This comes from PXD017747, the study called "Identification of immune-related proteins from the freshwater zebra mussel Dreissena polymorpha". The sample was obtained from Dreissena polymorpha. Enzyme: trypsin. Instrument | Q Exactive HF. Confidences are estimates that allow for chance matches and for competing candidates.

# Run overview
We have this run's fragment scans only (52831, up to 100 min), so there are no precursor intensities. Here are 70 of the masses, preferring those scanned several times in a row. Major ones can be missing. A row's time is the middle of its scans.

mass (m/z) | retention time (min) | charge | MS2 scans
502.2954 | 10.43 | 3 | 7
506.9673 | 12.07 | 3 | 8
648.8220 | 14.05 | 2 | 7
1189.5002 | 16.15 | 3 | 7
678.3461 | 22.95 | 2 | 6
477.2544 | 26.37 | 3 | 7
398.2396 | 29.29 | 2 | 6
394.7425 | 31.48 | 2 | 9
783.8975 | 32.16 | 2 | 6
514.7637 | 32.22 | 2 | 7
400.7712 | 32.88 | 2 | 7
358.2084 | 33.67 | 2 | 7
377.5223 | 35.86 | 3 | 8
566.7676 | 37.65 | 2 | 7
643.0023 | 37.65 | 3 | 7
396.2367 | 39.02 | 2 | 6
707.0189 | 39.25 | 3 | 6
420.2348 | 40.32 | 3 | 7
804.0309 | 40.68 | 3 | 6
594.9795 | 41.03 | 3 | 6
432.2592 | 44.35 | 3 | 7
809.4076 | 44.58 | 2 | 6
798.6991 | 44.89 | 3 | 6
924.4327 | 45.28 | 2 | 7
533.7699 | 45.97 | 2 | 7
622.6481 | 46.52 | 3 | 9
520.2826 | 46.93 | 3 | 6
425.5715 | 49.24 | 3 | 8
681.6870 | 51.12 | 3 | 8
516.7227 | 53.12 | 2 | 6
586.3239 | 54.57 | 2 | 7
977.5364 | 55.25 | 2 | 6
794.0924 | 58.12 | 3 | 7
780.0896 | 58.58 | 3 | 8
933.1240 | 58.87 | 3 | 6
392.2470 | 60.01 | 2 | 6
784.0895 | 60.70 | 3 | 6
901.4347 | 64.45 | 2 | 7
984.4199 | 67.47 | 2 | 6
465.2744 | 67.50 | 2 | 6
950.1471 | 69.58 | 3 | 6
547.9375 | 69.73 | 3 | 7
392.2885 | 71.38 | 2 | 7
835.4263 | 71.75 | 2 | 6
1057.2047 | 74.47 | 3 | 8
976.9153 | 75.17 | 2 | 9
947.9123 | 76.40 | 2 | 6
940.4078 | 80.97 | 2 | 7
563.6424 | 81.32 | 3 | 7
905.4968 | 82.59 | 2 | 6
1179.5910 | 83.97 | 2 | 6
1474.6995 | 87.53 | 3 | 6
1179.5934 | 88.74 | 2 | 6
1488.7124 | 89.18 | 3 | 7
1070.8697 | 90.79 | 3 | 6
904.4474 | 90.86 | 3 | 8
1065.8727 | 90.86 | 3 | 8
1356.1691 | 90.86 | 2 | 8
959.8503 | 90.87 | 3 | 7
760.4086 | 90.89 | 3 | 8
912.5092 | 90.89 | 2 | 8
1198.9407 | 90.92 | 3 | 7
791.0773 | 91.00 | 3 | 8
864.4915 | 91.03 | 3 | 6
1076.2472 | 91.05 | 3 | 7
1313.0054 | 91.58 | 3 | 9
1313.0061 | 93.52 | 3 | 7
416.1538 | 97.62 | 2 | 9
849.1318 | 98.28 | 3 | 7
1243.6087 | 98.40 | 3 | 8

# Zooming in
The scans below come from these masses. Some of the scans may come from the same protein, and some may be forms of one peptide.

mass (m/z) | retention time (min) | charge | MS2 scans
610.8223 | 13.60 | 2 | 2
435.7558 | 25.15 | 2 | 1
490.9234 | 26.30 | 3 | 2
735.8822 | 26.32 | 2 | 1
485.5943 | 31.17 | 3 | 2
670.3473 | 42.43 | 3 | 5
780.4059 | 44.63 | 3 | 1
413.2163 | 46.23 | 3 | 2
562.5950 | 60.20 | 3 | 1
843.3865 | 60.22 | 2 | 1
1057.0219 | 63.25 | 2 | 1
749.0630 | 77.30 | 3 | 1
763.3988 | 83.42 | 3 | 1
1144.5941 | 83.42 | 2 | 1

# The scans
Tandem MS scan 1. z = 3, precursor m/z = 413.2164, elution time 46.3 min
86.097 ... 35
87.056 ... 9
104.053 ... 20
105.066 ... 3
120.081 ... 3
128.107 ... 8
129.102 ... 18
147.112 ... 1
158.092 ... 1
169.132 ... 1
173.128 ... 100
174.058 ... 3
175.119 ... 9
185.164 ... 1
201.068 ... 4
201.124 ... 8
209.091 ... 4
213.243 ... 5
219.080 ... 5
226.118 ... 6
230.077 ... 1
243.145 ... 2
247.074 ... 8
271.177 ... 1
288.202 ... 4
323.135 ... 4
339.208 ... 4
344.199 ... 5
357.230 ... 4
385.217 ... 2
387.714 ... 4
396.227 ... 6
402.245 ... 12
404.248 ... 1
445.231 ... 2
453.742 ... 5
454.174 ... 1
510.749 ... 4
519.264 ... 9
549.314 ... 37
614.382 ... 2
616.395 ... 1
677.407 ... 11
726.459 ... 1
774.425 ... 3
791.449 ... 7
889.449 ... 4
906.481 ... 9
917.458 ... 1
Interpretation: SIMDNKFNIR
How sure: 99%
Source protein: Tr-type G domain-containing protein (DPMN_107685, A0A9D4K7C8)
What each peak is:
- imm. L/I, 86.097
- imm. N, 87.056
- imm. M, 104.053
- imm. F, 120.081
- y1-NH3, 158.092
- a2, 173.128
- y1, 175.119
- b2, 201.124
- internal MD-CO, 219.080
- internal DN, 230.077
- internal NK, 243.145
- internal MD, 247.074
- y2-NH3, 271.177
- y2, 288.202
- y5^2, 339.208
- y3-NH3, 385.217
- y6-NH3^2, 387.714
- y6^2, 396.227
- y3, 402.245
- y7-NH3^2, 445.231
- y7^2, 453.742
- y8-NH3^2, 510.749
- y8^2, 519.264
- y4, 549.314
- y5, 677.407
- y6-NH3, 774.425
- y6, 791.449
- y7-NH3, 889.449
- y7, 906.481

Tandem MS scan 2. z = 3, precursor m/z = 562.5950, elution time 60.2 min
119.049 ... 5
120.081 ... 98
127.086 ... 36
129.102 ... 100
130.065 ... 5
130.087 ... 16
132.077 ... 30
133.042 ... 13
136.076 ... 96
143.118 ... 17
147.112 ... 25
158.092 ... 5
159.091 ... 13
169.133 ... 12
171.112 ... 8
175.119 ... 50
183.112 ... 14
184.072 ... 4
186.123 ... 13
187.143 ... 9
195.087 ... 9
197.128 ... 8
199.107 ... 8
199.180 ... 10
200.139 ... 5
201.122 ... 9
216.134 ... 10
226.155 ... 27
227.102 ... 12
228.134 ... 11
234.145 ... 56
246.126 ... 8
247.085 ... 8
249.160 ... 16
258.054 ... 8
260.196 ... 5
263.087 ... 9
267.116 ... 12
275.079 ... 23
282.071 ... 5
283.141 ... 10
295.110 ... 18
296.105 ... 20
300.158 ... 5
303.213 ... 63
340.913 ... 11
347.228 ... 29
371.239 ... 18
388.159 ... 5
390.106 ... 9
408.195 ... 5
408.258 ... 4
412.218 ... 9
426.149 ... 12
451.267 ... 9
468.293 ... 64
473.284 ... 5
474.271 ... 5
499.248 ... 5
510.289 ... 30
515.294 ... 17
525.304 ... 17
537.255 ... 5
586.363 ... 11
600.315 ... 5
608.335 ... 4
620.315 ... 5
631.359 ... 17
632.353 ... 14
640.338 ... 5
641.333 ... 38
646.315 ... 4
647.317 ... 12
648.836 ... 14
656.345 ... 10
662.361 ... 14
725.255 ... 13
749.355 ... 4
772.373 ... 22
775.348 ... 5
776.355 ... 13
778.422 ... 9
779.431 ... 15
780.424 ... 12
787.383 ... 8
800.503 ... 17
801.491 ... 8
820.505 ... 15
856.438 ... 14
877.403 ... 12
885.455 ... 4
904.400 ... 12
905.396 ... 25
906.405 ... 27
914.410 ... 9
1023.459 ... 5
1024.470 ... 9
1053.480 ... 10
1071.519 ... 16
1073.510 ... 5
Interpretation: NC(+57.02)DPKGELMMYISK
How sure: 99%
Source protein: Tr-type G domain-containing protein (DPMN_107685, A0A9D4K7C8)
What each peak is:
- y1-H2O, 129.102
- y1-NH3, 130.087
- imm. C(cam), 133.042
- imm. Y, 136.076
- y1, 147.112
- y2-H2O, 216.134
- y2, 234.145
- a2, 247.085
- b2-NH3, 258.054
- b2, 275.079
- y3, 347.228
- b3, 390.106
- internal MYI, 408.195
- internal PKGE, 412.218
- internal MMY, 426.149
- y4, 510.289
- internal PKGEL, 525.304
- y10^2, 600.315
- y5, 641.333
- y11^2, 648.836
- internal PKGELM, 656.345
- y6, 772.373
- y7, 885.455
- b8, 914.410
- y9, 1071.519

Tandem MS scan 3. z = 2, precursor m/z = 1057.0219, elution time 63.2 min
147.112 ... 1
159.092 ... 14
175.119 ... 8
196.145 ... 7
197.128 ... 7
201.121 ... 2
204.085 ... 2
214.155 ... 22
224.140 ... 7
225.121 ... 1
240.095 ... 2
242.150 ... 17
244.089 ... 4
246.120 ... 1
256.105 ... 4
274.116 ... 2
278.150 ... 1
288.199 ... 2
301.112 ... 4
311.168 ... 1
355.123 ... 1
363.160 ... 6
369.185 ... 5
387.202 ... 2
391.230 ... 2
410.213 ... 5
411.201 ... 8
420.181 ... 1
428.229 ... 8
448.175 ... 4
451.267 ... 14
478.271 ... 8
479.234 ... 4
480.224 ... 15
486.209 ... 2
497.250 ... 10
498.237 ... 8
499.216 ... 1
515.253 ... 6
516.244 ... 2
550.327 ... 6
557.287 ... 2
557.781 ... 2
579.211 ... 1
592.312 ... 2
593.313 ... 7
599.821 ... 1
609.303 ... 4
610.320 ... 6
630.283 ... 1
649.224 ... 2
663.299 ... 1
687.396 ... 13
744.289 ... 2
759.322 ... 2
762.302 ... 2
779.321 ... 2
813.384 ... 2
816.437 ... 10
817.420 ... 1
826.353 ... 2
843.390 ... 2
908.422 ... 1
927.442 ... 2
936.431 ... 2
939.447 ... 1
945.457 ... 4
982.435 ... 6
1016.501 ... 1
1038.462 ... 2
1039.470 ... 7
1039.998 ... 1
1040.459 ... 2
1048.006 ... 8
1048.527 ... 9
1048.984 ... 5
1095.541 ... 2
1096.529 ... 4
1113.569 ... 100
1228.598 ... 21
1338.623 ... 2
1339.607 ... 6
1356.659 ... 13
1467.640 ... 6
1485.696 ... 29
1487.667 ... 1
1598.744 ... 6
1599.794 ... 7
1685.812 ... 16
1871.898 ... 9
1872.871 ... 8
Interpretation: QIWSIEQDPAEEHVYIR
How sure: 75%
What each peak is:
- imm. W, 159.092
- y1, 175.119
- internal SI, 201.121
- a2, 214.155
- b2-H2O, 224.140
- b2-NH3, 225.121
- b2, 242.150
- y2, 288.199
- internal IWS, 387.202
- b3-H2O, 410.213
- b3-NH3, 411.201
- b3, 428.229
- y3, 451.267
- b4-H2O, 497.250
- b4-NH3, 498.237
- internal WSIE, 516.244
- y4, 550.327
- y9^2, 557.287
- y5, 687.396
- y6, 816.437
- y15-H2O^2, 927.442
- p-H2O^2, 1048.006
- y9-NH3, 1096.529
- y9, 1113.569
- y10, 1228.598
- y11, 1356.659
- y12, 1485.696
- y14, 1685.812
- y15, 1871.898

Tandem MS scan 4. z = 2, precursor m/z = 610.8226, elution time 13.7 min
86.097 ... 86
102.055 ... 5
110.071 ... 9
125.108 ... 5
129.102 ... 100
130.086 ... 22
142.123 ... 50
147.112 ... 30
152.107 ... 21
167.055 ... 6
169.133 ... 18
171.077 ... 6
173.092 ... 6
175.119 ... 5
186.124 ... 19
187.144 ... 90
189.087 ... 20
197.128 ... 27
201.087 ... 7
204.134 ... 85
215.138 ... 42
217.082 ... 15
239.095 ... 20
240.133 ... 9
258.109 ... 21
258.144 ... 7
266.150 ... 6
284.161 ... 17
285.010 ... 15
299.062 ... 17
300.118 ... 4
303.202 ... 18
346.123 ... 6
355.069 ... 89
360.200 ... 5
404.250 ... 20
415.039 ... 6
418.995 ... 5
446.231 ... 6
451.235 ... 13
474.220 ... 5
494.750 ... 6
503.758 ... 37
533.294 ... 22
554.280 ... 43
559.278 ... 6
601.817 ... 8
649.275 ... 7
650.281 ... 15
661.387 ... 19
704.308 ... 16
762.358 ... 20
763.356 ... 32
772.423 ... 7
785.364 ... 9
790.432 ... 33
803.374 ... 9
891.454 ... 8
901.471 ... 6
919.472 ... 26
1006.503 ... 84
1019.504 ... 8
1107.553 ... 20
Interpretation: LTSEEKETVGK
How sure: 99%
Source protein: Tr-type G domain-containing protein (DPMN_107685, A0A9D4K7C8)
What each peak is:
- imm. L/I, 86.097
- imm. E, 102.055
- y1-H2O, 129.102
- y1-NH3, 130.086
- y1, 147.112
- internal TS-H2O, 171.077
- y2-H2O, 186.124
- a2, 187.144
- internal TS, 189.087
- b2-H2O, 197.128
- y2, 204.134
- b2, 215.138
- internal SE, 217.082
- y5-H2O^2, 258.144
- b3-H2O, 284.161
- y3, 303.202
- internal SEE, 346.123
- y4, 404.250
- y8-H2O^2, 451.235
- internal SEEK, 474.220
- y9-H2O^2, 494.750
- y9^2, 503.758
- y5, 533.294
- y10^2, 554.280
- p-H2O^2, 601.817
- y6, 661.387
- y7-H2O, 772.423
- y7, 790.432
- y8-H2O, 901.471
- y8, 919.472
- y9, 1006.503
- y10, 1107.553
Apparently also in the isolation window: AEGAKLEC(+57.02)GGAR [z=2] - y1 175.119, b2 201.087, b3 258.109, y4 360.200, y6 649.275, y7 762.358

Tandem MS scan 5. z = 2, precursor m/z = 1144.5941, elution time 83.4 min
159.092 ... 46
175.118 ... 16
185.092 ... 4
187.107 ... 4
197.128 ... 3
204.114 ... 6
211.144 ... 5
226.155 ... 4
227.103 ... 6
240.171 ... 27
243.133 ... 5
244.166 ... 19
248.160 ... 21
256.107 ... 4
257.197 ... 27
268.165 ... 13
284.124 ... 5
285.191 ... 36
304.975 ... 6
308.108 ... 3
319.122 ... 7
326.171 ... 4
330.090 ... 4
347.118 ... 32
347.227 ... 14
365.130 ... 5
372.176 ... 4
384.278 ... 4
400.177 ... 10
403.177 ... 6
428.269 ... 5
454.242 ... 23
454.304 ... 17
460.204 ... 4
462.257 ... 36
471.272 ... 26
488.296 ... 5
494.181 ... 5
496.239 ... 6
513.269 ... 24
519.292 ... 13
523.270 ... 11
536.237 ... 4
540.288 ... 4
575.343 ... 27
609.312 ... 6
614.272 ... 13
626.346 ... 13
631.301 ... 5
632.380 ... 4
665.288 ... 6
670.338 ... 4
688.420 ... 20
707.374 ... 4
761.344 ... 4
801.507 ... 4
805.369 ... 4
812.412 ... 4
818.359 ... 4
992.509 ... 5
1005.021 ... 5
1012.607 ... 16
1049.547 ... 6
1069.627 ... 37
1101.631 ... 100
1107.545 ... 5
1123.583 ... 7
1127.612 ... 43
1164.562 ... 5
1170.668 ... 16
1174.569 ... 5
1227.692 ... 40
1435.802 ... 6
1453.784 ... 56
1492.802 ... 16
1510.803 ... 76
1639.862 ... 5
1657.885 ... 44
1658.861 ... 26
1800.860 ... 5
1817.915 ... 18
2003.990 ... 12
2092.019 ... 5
Interpretation: K(+43.01)IWC(+57.02)FGPEGTGPNLLIDVTK
How sure: 90%
Source protein: Tr-type G domain-containing protein (DPMN_107685, A0A9D4K7C8)
What each peak is:
- imm. W, 159.092
- internal PE, 227.103
- y2, 248.160
- a2, 257.197
- b2-NH3, 268.165
- internal GPE, 284.124
- b2, 285.191
- internal C(+57.02)F, 308.108
- internal WC(+57.02)-CO, 319.122
- internal WC(+57.02), 347.118
- y3, 347.227
- internal C(+57.02)FG, 365.130
- b3-NH3, 454.242
- internal NLLI, 454.304
- internal IWC(+57.02), 460.204
- y4, 462.257
- b3, 471.272
- y5, 575.343
- b4-NH3, 614.272
- b4, 631.301
- y6, 688.420
- b5-NH3, 761.344
- y7, 801.507
- b6-NH3, 818.359
- y9, 1012.607
- y10, 1069.627
- y11, 1170.668
- y12, 1227.692
- y14-H2O, 1435.802
- y14, 1453.784
- y15-H2O, 1492.802
- y15, 1510.803
- y16-H2O, 1639.862
- y16, 1657.885
- y17-NH3, 1800.860
- y17, 1817.915
- y18, 2003.990

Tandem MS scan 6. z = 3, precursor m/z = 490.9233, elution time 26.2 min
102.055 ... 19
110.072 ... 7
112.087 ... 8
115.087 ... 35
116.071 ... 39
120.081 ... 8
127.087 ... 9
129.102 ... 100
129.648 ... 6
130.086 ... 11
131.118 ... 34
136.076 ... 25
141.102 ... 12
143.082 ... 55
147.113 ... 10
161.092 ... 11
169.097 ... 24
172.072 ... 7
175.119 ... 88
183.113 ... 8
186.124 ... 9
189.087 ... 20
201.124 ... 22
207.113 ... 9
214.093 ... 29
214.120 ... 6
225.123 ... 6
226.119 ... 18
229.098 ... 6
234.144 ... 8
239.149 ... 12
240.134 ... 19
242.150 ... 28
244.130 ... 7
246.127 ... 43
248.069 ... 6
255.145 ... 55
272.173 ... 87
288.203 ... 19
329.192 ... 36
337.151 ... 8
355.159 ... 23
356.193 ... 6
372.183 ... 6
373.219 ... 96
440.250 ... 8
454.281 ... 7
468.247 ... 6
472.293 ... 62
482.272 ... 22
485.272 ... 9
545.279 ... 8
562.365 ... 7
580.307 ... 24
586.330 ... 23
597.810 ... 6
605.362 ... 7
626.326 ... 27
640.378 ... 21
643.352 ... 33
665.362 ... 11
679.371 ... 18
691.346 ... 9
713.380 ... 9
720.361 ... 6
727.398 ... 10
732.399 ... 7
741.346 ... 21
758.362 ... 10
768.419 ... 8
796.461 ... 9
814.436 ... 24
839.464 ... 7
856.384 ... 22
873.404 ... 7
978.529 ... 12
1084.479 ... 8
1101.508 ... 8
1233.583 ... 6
Interpretation: LQKDIDDGNVTPR
How sure: 99%
Source protein: Tr-type G domain-containing protein (DPMN_107685, A0A9D4K7C8)
What each peak is:
- imm. R-NH3, 112.087
- y1, 175.119
- b2-NH3, 225.123
- b2, 242.150
- y2-NH3, 255.145
- y2, 272.173
- y3-NH3, 356.193
- y3, 373.219
- y4-H2O, 454.281
- b4-NH3, 468.247
- b4, 485.272
- y5, 586.330
- y6-NH3, 626.326
- y6, 643.352
- b6, 713.380
- y7-NH3, 741.346
- y8-NH3, 856.384
- y8, 873.404
- y10, 1101.508

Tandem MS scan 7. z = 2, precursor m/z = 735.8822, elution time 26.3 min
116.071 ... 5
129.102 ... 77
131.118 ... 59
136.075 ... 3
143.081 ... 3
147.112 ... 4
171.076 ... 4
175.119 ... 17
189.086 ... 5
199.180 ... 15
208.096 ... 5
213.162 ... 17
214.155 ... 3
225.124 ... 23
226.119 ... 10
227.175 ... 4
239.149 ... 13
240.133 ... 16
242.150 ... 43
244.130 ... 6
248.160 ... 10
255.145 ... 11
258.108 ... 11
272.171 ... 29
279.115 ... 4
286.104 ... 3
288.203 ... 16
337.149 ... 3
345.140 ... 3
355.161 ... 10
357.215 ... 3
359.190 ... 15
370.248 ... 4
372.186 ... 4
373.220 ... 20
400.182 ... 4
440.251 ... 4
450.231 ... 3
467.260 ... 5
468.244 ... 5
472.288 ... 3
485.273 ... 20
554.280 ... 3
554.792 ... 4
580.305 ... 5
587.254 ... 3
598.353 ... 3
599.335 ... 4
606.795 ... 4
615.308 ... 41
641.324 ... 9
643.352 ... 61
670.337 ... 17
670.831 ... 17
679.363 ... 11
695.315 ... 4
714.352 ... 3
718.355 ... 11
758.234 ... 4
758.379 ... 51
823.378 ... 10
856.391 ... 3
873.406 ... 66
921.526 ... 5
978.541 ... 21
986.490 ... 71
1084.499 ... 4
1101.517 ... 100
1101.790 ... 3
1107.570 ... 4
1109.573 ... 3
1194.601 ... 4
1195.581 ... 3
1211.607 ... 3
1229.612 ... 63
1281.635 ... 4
The same neutral mass as scan 6, in a different charge state and at about the same time. Shared peaks include scan 6's b2, b4, y1, y2, y3, y6, y8 and y10.
Interpretation: LQKDIDDGNVTPR
How sure: 99%
Source protein: Tr-type G domain-containing protein (DPMN_107685, A0A9D4K7C8)
What each peak is:
- y1, 175.119
- a2, 214.155
- b2-NH3, 225.124
- b2, 242.150
- internal KD, 244.130
- y2-NH3, 255.145
- y2, 272.171
- internal KDI, 357.215
- b3, 370.248
- internal QKD, 372.186
- y3, 373.220
- b4-H2O, 467.260
- b4-NH3, 468.244
- y4, 472.288
- b4, 485.273
- b5, 598.353
- y11-NH3^2, 606.795
- y11^2, 615.308
- y6, 643.352
- y12-H2O^2, 670.337
- y12-NH3^2, 670.831
- y7, 758.379
- y8, 873.406
- y9, 986.490
- y10-NH3, 1084.499
- y10, 1101.517
- y11-H2O, 1211.607
- y11, 1229.612

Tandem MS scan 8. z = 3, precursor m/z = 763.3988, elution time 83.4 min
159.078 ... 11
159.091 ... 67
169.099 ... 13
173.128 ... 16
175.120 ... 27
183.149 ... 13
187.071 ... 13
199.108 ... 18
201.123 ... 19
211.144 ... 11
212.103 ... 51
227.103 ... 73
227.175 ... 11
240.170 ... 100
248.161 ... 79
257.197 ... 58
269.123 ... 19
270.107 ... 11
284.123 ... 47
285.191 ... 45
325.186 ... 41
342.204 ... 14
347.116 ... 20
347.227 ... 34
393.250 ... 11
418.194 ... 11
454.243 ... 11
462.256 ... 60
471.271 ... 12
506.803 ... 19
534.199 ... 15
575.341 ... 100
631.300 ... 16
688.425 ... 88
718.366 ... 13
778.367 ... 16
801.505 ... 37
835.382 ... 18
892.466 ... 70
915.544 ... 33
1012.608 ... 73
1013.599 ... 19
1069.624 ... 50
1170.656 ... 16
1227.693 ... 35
The same neutral mass as scan 5, in a different charge state and at about the same time. The peaks in common include that scan's y4, y5, y6, y7, y9, y10, y11 and y12.
Interpretation: K(+43.01)IWC(+57.02)FGPEGTGPNLLIDVTK
How sure: 70%
Other candidates: (+43.01)-KIWC(+57.02)FGPEGTGPNLLIDVTK (confidence 20%)
Source protein: Tr-type G domain-containing protein (DPMN_107685, A0A9D4K7C8)
What each peak is (top candidate):
- internal GT, 159.078
- imm. W, 159.091
- internal VT-CO, 173.128
- internal EG, 187.071
- internal PE-CO, 199.108
- internal VT, 201.123
- internal PN, 212.103
- internal PE, 227.103
- internal LL, 227.175
- y2, 248.161
- a2, 257.197
- internal GPN, 269.123
- internal GPE, 284.123
- b2, 285.191
- internal PNL, 325.186
- internal LID, 342.204
- internal WC(+57.02), 347.116
- y3, 347.227
- b6^2, 418.194
- b3-NH3, 454.243
- y4, 462.256
- b3, 471.271
- y9^2, 506.803
- y5, 575.341
- b4, 631.300
- y6, 688.425
- b5, 778.367
- y7, 801.505
- b6, 835.382
- y8, 915.544
- y9, 1012.608
- y10, 1069.624
- y11, 1170.656
- y12, 1227.693

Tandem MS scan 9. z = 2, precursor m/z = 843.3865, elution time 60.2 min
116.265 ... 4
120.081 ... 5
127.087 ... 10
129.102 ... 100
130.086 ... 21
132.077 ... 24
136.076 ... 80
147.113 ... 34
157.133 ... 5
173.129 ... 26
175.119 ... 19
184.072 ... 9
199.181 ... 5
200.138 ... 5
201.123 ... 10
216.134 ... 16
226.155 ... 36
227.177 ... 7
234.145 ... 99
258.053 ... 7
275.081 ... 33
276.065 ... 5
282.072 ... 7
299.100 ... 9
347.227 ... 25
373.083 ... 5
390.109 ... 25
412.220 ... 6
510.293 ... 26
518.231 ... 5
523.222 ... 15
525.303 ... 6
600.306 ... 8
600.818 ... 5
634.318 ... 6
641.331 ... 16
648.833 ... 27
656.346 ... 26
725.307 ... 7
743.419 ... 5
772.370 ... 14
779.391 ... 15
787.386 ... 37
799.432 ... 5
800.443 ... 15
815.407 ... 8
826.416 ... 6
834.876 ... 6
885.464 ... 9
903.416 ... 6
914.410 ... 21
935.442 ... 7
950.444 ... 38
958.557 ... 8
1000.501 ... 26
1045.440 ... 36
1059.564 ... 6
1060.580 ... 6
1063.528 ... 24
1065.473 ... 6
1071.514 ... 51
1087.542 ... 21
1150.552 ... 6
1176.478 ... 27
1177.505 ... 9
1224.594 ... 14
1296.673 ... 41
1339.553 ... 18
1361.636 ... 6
The same neutral mass as scan 2, in a different charge state and at about the same time. The peaks in common include scan 2's y3, y4, y5, y6, y7, y9, y10^2 and y11^2.
Interpretation: NC(+57.02)DPKGELMMYISK
How sure: 99%
Source protein: Tr-type G domain-containing protein (DPMN_107685, A0A9D4K7C8)
What each peak is:
- y1-H2O, 129.102
- y1-NH3, 130.086
- imm. Y, 136.076
- y1, 147.113
- internal IS-CO, 173.129
- internal IS, 201.123
- y2-H2O, 216.134
- internal PK, 226.155
- y2, 234.145
- b2-NH3, 258.053
- b2, 275.081
- internal C(+57.02)D, 276.065
- y3, 347.227
- b3-NH3, 373.083
- b3, 390.109
- internal PKGE, 412.220
- y4, 510.293
- b9^2, 523.222
- internal PKGEL, 525.303
- y10^2, 600.306
- y5, 641.331
- y11^2, 648.833
- internal PKGELM, 656.346
- y6, 772.370
- p-NH3^2, 834.876
- y7, 885.464
- b8, 914.410
- b9, 1045.440
- y9, 1071.514
- b10, 1176.478
- y11, 1296.673
- b11, 1339.553

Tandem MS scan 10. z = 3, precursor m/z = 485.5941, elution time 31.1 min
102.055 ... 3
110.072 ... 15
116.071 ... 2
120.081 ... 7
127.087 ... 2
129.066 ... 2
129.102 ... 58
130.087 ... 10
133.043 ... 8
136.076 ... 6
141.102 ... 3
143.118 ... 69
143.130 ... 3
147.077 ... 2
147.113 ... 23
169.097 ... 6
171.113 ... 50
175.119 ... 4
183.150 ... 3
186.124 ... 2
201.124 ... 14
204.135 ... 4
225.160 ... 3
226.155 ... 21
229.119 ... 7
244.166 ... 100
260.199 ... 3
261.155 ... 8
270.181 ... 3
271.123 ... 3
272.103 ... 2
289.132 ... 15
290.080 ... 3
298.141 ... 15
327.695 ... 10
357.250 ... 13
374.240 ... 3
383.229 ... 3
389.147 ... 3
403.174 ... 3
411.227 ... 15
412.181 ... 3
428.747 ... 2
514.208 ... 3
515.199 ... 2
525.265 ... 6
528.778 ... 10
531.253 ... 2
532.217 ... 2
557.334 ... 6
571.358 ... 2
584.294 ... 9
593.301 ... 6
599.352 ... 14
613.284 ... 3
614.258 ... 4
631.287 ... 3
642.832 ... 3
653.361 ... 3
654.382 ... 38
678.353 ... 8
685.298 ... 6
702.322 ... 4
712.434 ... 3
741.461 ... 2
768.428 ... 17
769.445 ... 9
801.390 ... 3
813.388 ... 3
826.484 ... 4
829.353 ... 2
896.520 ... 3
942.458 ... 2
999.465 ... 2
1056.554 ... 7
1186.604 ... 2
Interpretation: VAVEC(+57.02)KNPAELPK
How sure: 99%
Source protein: Tr-type G domain-containing protein (DPMN_107685, A0A9D4K7C8)
What each peak is:
- imm. E, 102.055
- y1-H2O, 129.102
- y1-NH3, 130.087
- imm. C(cam), 133.043
- internal PA-CO, 141.102
- a2, 143.118
- y1, 147.113
- internal PA, 169.097
- b2, 171.113
- internal VE-CO, 201.124
- y2-H2O, 226.155
- internal VE, 229.119
- y2, 244.166
- b3, 270.181
- internal C(+57.02)K, 289.132
- internal EC(+57.02), 290.080
- internal PAE, 298.141
- y6^2, 327.695
- y3, 357.250
- internal VEC(+57.02), 389.147
- internal C(+57.02)KN, 403.174
- internal PAEL, 411.227
- internal NPAE, 412.181
- y9^2, 528.778
- internal EC(+57.02)KN, 532.217
- y5, 557.334
- y10-H2O^2, 584.294
- y10^2, 593.301
- y11^2, 642.832
- y6, 654.382
- y12^2, 678.353
- y7, 768.428
- b7, 801.390
- y8, 896.520
- y9, 1056.554

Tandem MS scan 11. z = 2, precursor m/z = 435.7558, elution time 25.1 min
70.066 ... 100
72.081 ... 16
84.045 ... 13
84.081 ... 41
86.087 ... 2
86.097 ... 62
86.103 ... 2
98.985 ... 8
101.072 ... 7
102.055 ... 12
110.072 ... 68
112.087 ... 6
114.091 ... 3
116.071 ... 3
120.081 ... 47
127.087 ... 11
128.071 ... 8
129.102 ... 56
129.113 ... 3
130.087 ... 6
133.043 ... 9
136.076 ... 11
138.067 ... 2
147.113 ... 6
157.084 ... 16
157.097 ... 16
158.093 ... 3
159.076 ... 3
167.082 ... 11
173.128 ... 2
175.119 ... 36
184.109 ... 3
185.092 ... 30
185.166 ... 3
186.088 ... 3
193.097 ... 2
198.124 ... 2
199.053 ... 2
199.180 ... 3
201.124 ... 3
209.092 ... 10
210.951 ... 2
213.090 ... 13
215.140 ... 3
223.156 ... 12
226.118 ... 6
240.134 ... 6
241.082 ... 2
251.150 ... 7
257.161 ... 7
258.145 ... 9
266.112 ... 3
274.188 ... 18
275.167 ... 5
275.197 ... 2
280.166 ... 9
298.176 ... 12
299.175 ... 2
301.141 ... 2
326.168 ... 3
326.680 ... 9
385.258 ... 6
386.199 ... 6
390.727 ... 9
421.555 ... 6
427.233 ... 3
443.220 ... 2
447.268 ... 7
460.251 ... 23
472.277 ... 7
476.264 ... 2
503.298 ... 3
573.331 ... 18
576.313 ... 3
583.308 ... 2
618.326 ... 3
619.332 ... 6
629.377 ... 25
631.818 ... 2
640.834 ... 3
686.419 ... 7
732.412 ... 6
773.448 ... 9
Interpretation: PSIIGQQK
How sure: 99%
Source protein: Glycolipid transfer protein domain-containing protein (DPMN_009074, A0A9D4MZL8)
What each peak is:
- imm. P, 70.066
- imm. Q-NH3, 84.045
- imm. K-NH3, 84.081
- imm. L/I, 86.097
- imm. Q, 101.072
- y1-H2O, 129.102
- y1-NH3, 130.087
- y1, 147.113
- a2, 157.097
- b2-H2O, 167.082
- b2, 185.092
- y2-H2O, 257.161
- y2-NH3, 258.145
- y2, 275.167
- b3-H2O, 280.166
- b3, 298.176
- y3-NH3, 386.199
- internal IGQQ, 427.233
- y4-NH3, 443.220
- y4, 460.251
- y5, 573.331
- y6, 686.419
- y7, 773.448

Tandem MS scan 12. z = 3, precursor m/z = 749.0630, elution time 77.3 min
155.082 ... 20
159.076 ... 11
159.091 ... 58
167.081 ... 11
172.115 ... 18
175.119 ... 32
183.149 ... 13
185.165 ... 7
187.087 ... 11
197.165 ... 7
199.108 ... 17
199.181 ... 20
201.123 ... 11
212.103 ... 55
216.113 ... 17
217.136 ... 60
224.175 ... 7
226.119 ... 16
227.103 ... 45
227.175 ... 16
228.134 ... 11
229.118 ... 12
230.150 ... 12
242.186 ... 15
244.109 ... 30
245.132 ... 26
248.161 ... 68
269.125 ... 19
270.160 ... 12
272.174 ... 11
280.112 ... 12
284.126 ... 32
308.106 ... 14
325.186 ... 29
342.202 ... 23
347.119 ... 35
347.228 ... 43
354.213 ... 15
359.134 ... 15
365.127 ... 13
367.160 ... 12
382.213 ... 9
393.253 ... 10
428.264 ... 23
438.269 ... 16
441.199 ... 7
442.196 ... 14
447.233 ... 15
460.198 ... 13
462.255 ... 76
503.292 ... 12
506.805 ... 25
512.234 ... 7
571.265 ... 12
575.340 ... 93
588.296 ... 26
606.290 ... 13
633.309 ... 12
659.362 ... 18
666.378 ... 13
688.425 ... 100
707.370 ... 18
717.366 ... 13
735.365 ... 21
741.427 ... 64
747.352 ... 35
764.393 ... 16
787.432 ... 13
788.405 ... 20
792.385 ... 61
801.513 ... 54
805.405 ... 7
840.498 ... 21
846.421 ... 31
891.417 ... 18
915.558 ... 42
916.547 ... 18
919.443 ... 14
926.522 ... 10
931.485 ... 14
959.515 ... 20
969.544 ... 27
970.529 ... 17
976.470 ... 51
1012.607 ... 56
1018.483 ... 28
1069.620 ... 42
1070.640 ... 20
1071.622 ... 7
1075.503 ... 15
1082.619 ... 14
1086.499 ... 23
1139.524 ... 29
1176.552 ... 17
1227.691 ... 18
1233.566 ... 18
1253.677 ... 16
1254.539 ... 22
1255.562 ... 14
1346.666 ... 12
Against scan 5, the neutral mass is about 43.01 Da lighter. Shared peaks include that scan's y3, y4, y5, y6, y7, y9, y10 and y12. Moved by the same mass: that scan's b2 to 242.186, b3 to 428.264, b4 to 588.296.
Interpretation: KIWC(+57.02)FGPEGTGPNLLIDVTK
How sure: 99%
Source protein: Tr-type G domain-containing protein (DPMN_107685, A0A9D4K7C8)
What each peak is:
- imm. W, 159.091
- b2-H2O, 224.175
- y2-H2O, 230.150
- b2, 242.186
- y2, 248.161
- internal GPN, 269.125
- internal GPE, 284.126
- internal PNL, 325.186
- internal LID, 342.202
- y3, 347.228
- internal C(+57.02)FG, 365.127
- b3, 428.264
- internal PNLL, 438.269
- internal PEGTG, 442.196
- internal IWC(+57.02), 460.198
- y4, 462.255
- y9^2, 506.805
- b4-NH3, 571.265
- y5, 575.340
- b4, 588.296
- internal PNLLID, 666.378
- y6, 688.425
- a5, 707.370
- b5, 735.365
- a6, 764.393
- b6, 792.385
- y7, 801.513
- y8, 915.558
- y9, 1012.607
- b8, 1018.483
- y10, 1069.620
- b9, 1075.503
- b10, 1176.552
- y12, 1227.691
- b11, 1233.566

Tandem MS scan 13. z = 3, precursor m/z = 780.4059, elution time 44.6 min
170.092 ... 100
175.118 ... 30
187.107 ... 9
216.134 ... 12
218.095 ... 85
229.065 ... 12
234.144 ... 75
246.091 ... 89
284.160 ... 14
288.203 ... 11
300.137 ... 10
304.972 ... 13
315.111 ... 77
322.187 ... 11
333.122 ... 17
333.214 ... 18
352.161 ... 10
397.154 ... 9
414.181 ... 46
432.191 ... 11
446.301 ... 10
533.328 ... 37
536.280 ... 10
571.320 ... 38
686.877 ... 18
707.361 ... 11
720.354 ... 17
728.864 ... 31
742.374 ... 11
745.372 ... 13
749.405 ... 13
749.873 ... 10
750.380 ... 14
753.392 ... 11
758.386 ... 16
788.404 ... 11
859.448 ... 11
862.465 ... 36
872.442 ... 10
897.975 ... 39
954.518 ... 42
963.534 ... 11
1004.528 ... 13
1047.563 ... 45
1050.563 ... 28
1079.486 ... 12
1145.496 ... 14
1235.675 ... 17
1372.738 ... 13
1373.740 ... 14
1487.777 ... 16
Interpretation: NMSVIAHVDHGKSTLTDSLVSK
How sure: 99%
Source protein: Tr-type G domain-containing protein (DPMN_107685, A0A9D4K7C8)
What each peak is:
- internal SV, 187.107
- y2-H2O, 216.134
- a2, 218.095
- b2-NH3, 229.065
- y2, 234.144
- b2, 246.091
- b3-H2O, 315.111
- internal IAH, 322.187
- b3, 333.122
- y3, 333.214
- internal HVD, 352.161
- b4-H2O, 414.181
- b4, 432.191
- y4, 446.301
- y5, 533.328
- y13^2, 686.877
- y7, 749.405
- y16^2, 862.465
- y17^2, 897.975
- y18^2, 954.518
- y9, 963.534
- y20^2, 1047.563
- y10, 1050.563
- y12, 1235.675
- y13, 1372.738
- y13 13C, 1373.740
- y14, 1487.777

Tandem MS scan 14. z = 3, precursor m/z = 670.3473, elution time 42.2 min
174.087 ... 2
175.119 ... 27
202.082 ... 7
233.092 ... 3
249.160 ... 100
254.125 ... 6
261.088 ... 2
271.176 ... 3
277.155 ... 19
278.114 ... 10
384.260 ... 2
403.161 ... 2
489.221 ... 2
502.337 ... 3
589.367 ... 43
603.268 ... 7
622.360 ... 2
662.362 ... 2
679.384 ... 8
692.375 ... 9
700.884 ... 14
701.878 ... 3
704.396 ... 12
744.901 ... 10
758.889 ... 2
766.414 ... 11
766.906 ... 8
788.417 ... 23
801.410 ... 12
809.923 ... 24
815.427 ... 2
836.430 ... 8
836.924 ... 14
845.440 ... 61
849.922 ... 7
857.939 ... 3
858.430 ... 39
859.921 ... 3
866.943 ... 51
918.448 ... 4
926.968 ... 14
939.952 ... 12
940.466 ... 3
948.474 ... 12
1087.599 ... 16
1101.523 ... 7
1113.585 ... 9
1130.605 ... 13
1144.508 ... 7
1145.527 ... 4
Interpretation: no peptide assigned

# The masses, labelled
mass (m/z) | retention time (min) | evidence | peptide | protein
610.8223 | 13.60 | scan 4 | LTSEEKETVGK | Tr-type G domain-containing protein (A0A9D4K7C8)
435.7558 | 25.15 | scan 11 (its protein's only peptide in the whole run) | PSIIGQQK | Glycolipid transfer protein domain-containing protein (A0A9D4MZL8) (rests on one peptide)
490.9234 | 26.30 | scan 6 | LQKDIDDGNVTPR | Tr-type G domain-containing protein (A0A9D4K7C8)
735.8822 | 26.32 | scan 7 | LQKDIDDGNVTPR | Tr-type G domain-containing protein (A0A9D4K7C8)
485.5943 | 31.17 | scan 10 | VAVEC(+57.02)KNPAELPK | Tr-type G domain-containing protein (A0A9D4K7C8)
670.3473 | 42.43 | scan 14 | not assigned | -
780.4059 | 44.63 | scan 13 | NMSVIAHVDHGKSTLTDSLVSK | Tr-type G domain-containing protein (A0A9D4K7C8)
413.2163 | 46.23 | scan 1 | SIMDNKFNIR | Tr-type G domain-containing protein (A0A9D4K7C8)
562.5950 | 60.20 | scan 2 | NC(+57.02)DPKGELMMYISK | Tr-type G domain-containing protein (A0A9D4K7C8)
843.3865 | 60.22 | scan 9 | NC(+57.02)DPKGELMMYISK | Tr-type G domain-containing protein (A0A9D4K7C8)
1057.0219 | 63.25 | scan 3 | QIWSIEQDPAEEHVYIR (uncertain) | -
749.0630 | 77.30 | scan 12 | KIWC(+57.02)FGPEGTGPNLLIDVTK | Tr-type G domain-containing protein (A0A9D4K7C8)
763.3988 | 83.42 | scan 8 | K(+43.01)IWC(+57.02)FGPEGTGPNLLIDVTK (site uncertain) | Tr-type G domain-containing protein (A0A9D4K7C8)
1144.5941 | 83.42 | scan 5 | K(+43.01)IWC(+57.02)FGPEGTGPNLLIDVTK | Tr-type G domain-containing protein (A0A9D4K7C8)

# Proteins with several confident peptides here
- Scans 1, 2, 4, 5, 6, 7, 8, 9, 10, 12 and 13: 7 peptides of Tr-type G domain-containing protein (DPMN_107685, A0A9D4K7C8). These scans cover residues 11-42, 317-327, 381-394, 501-513, 607-619 and 642-661 of its 689 residues.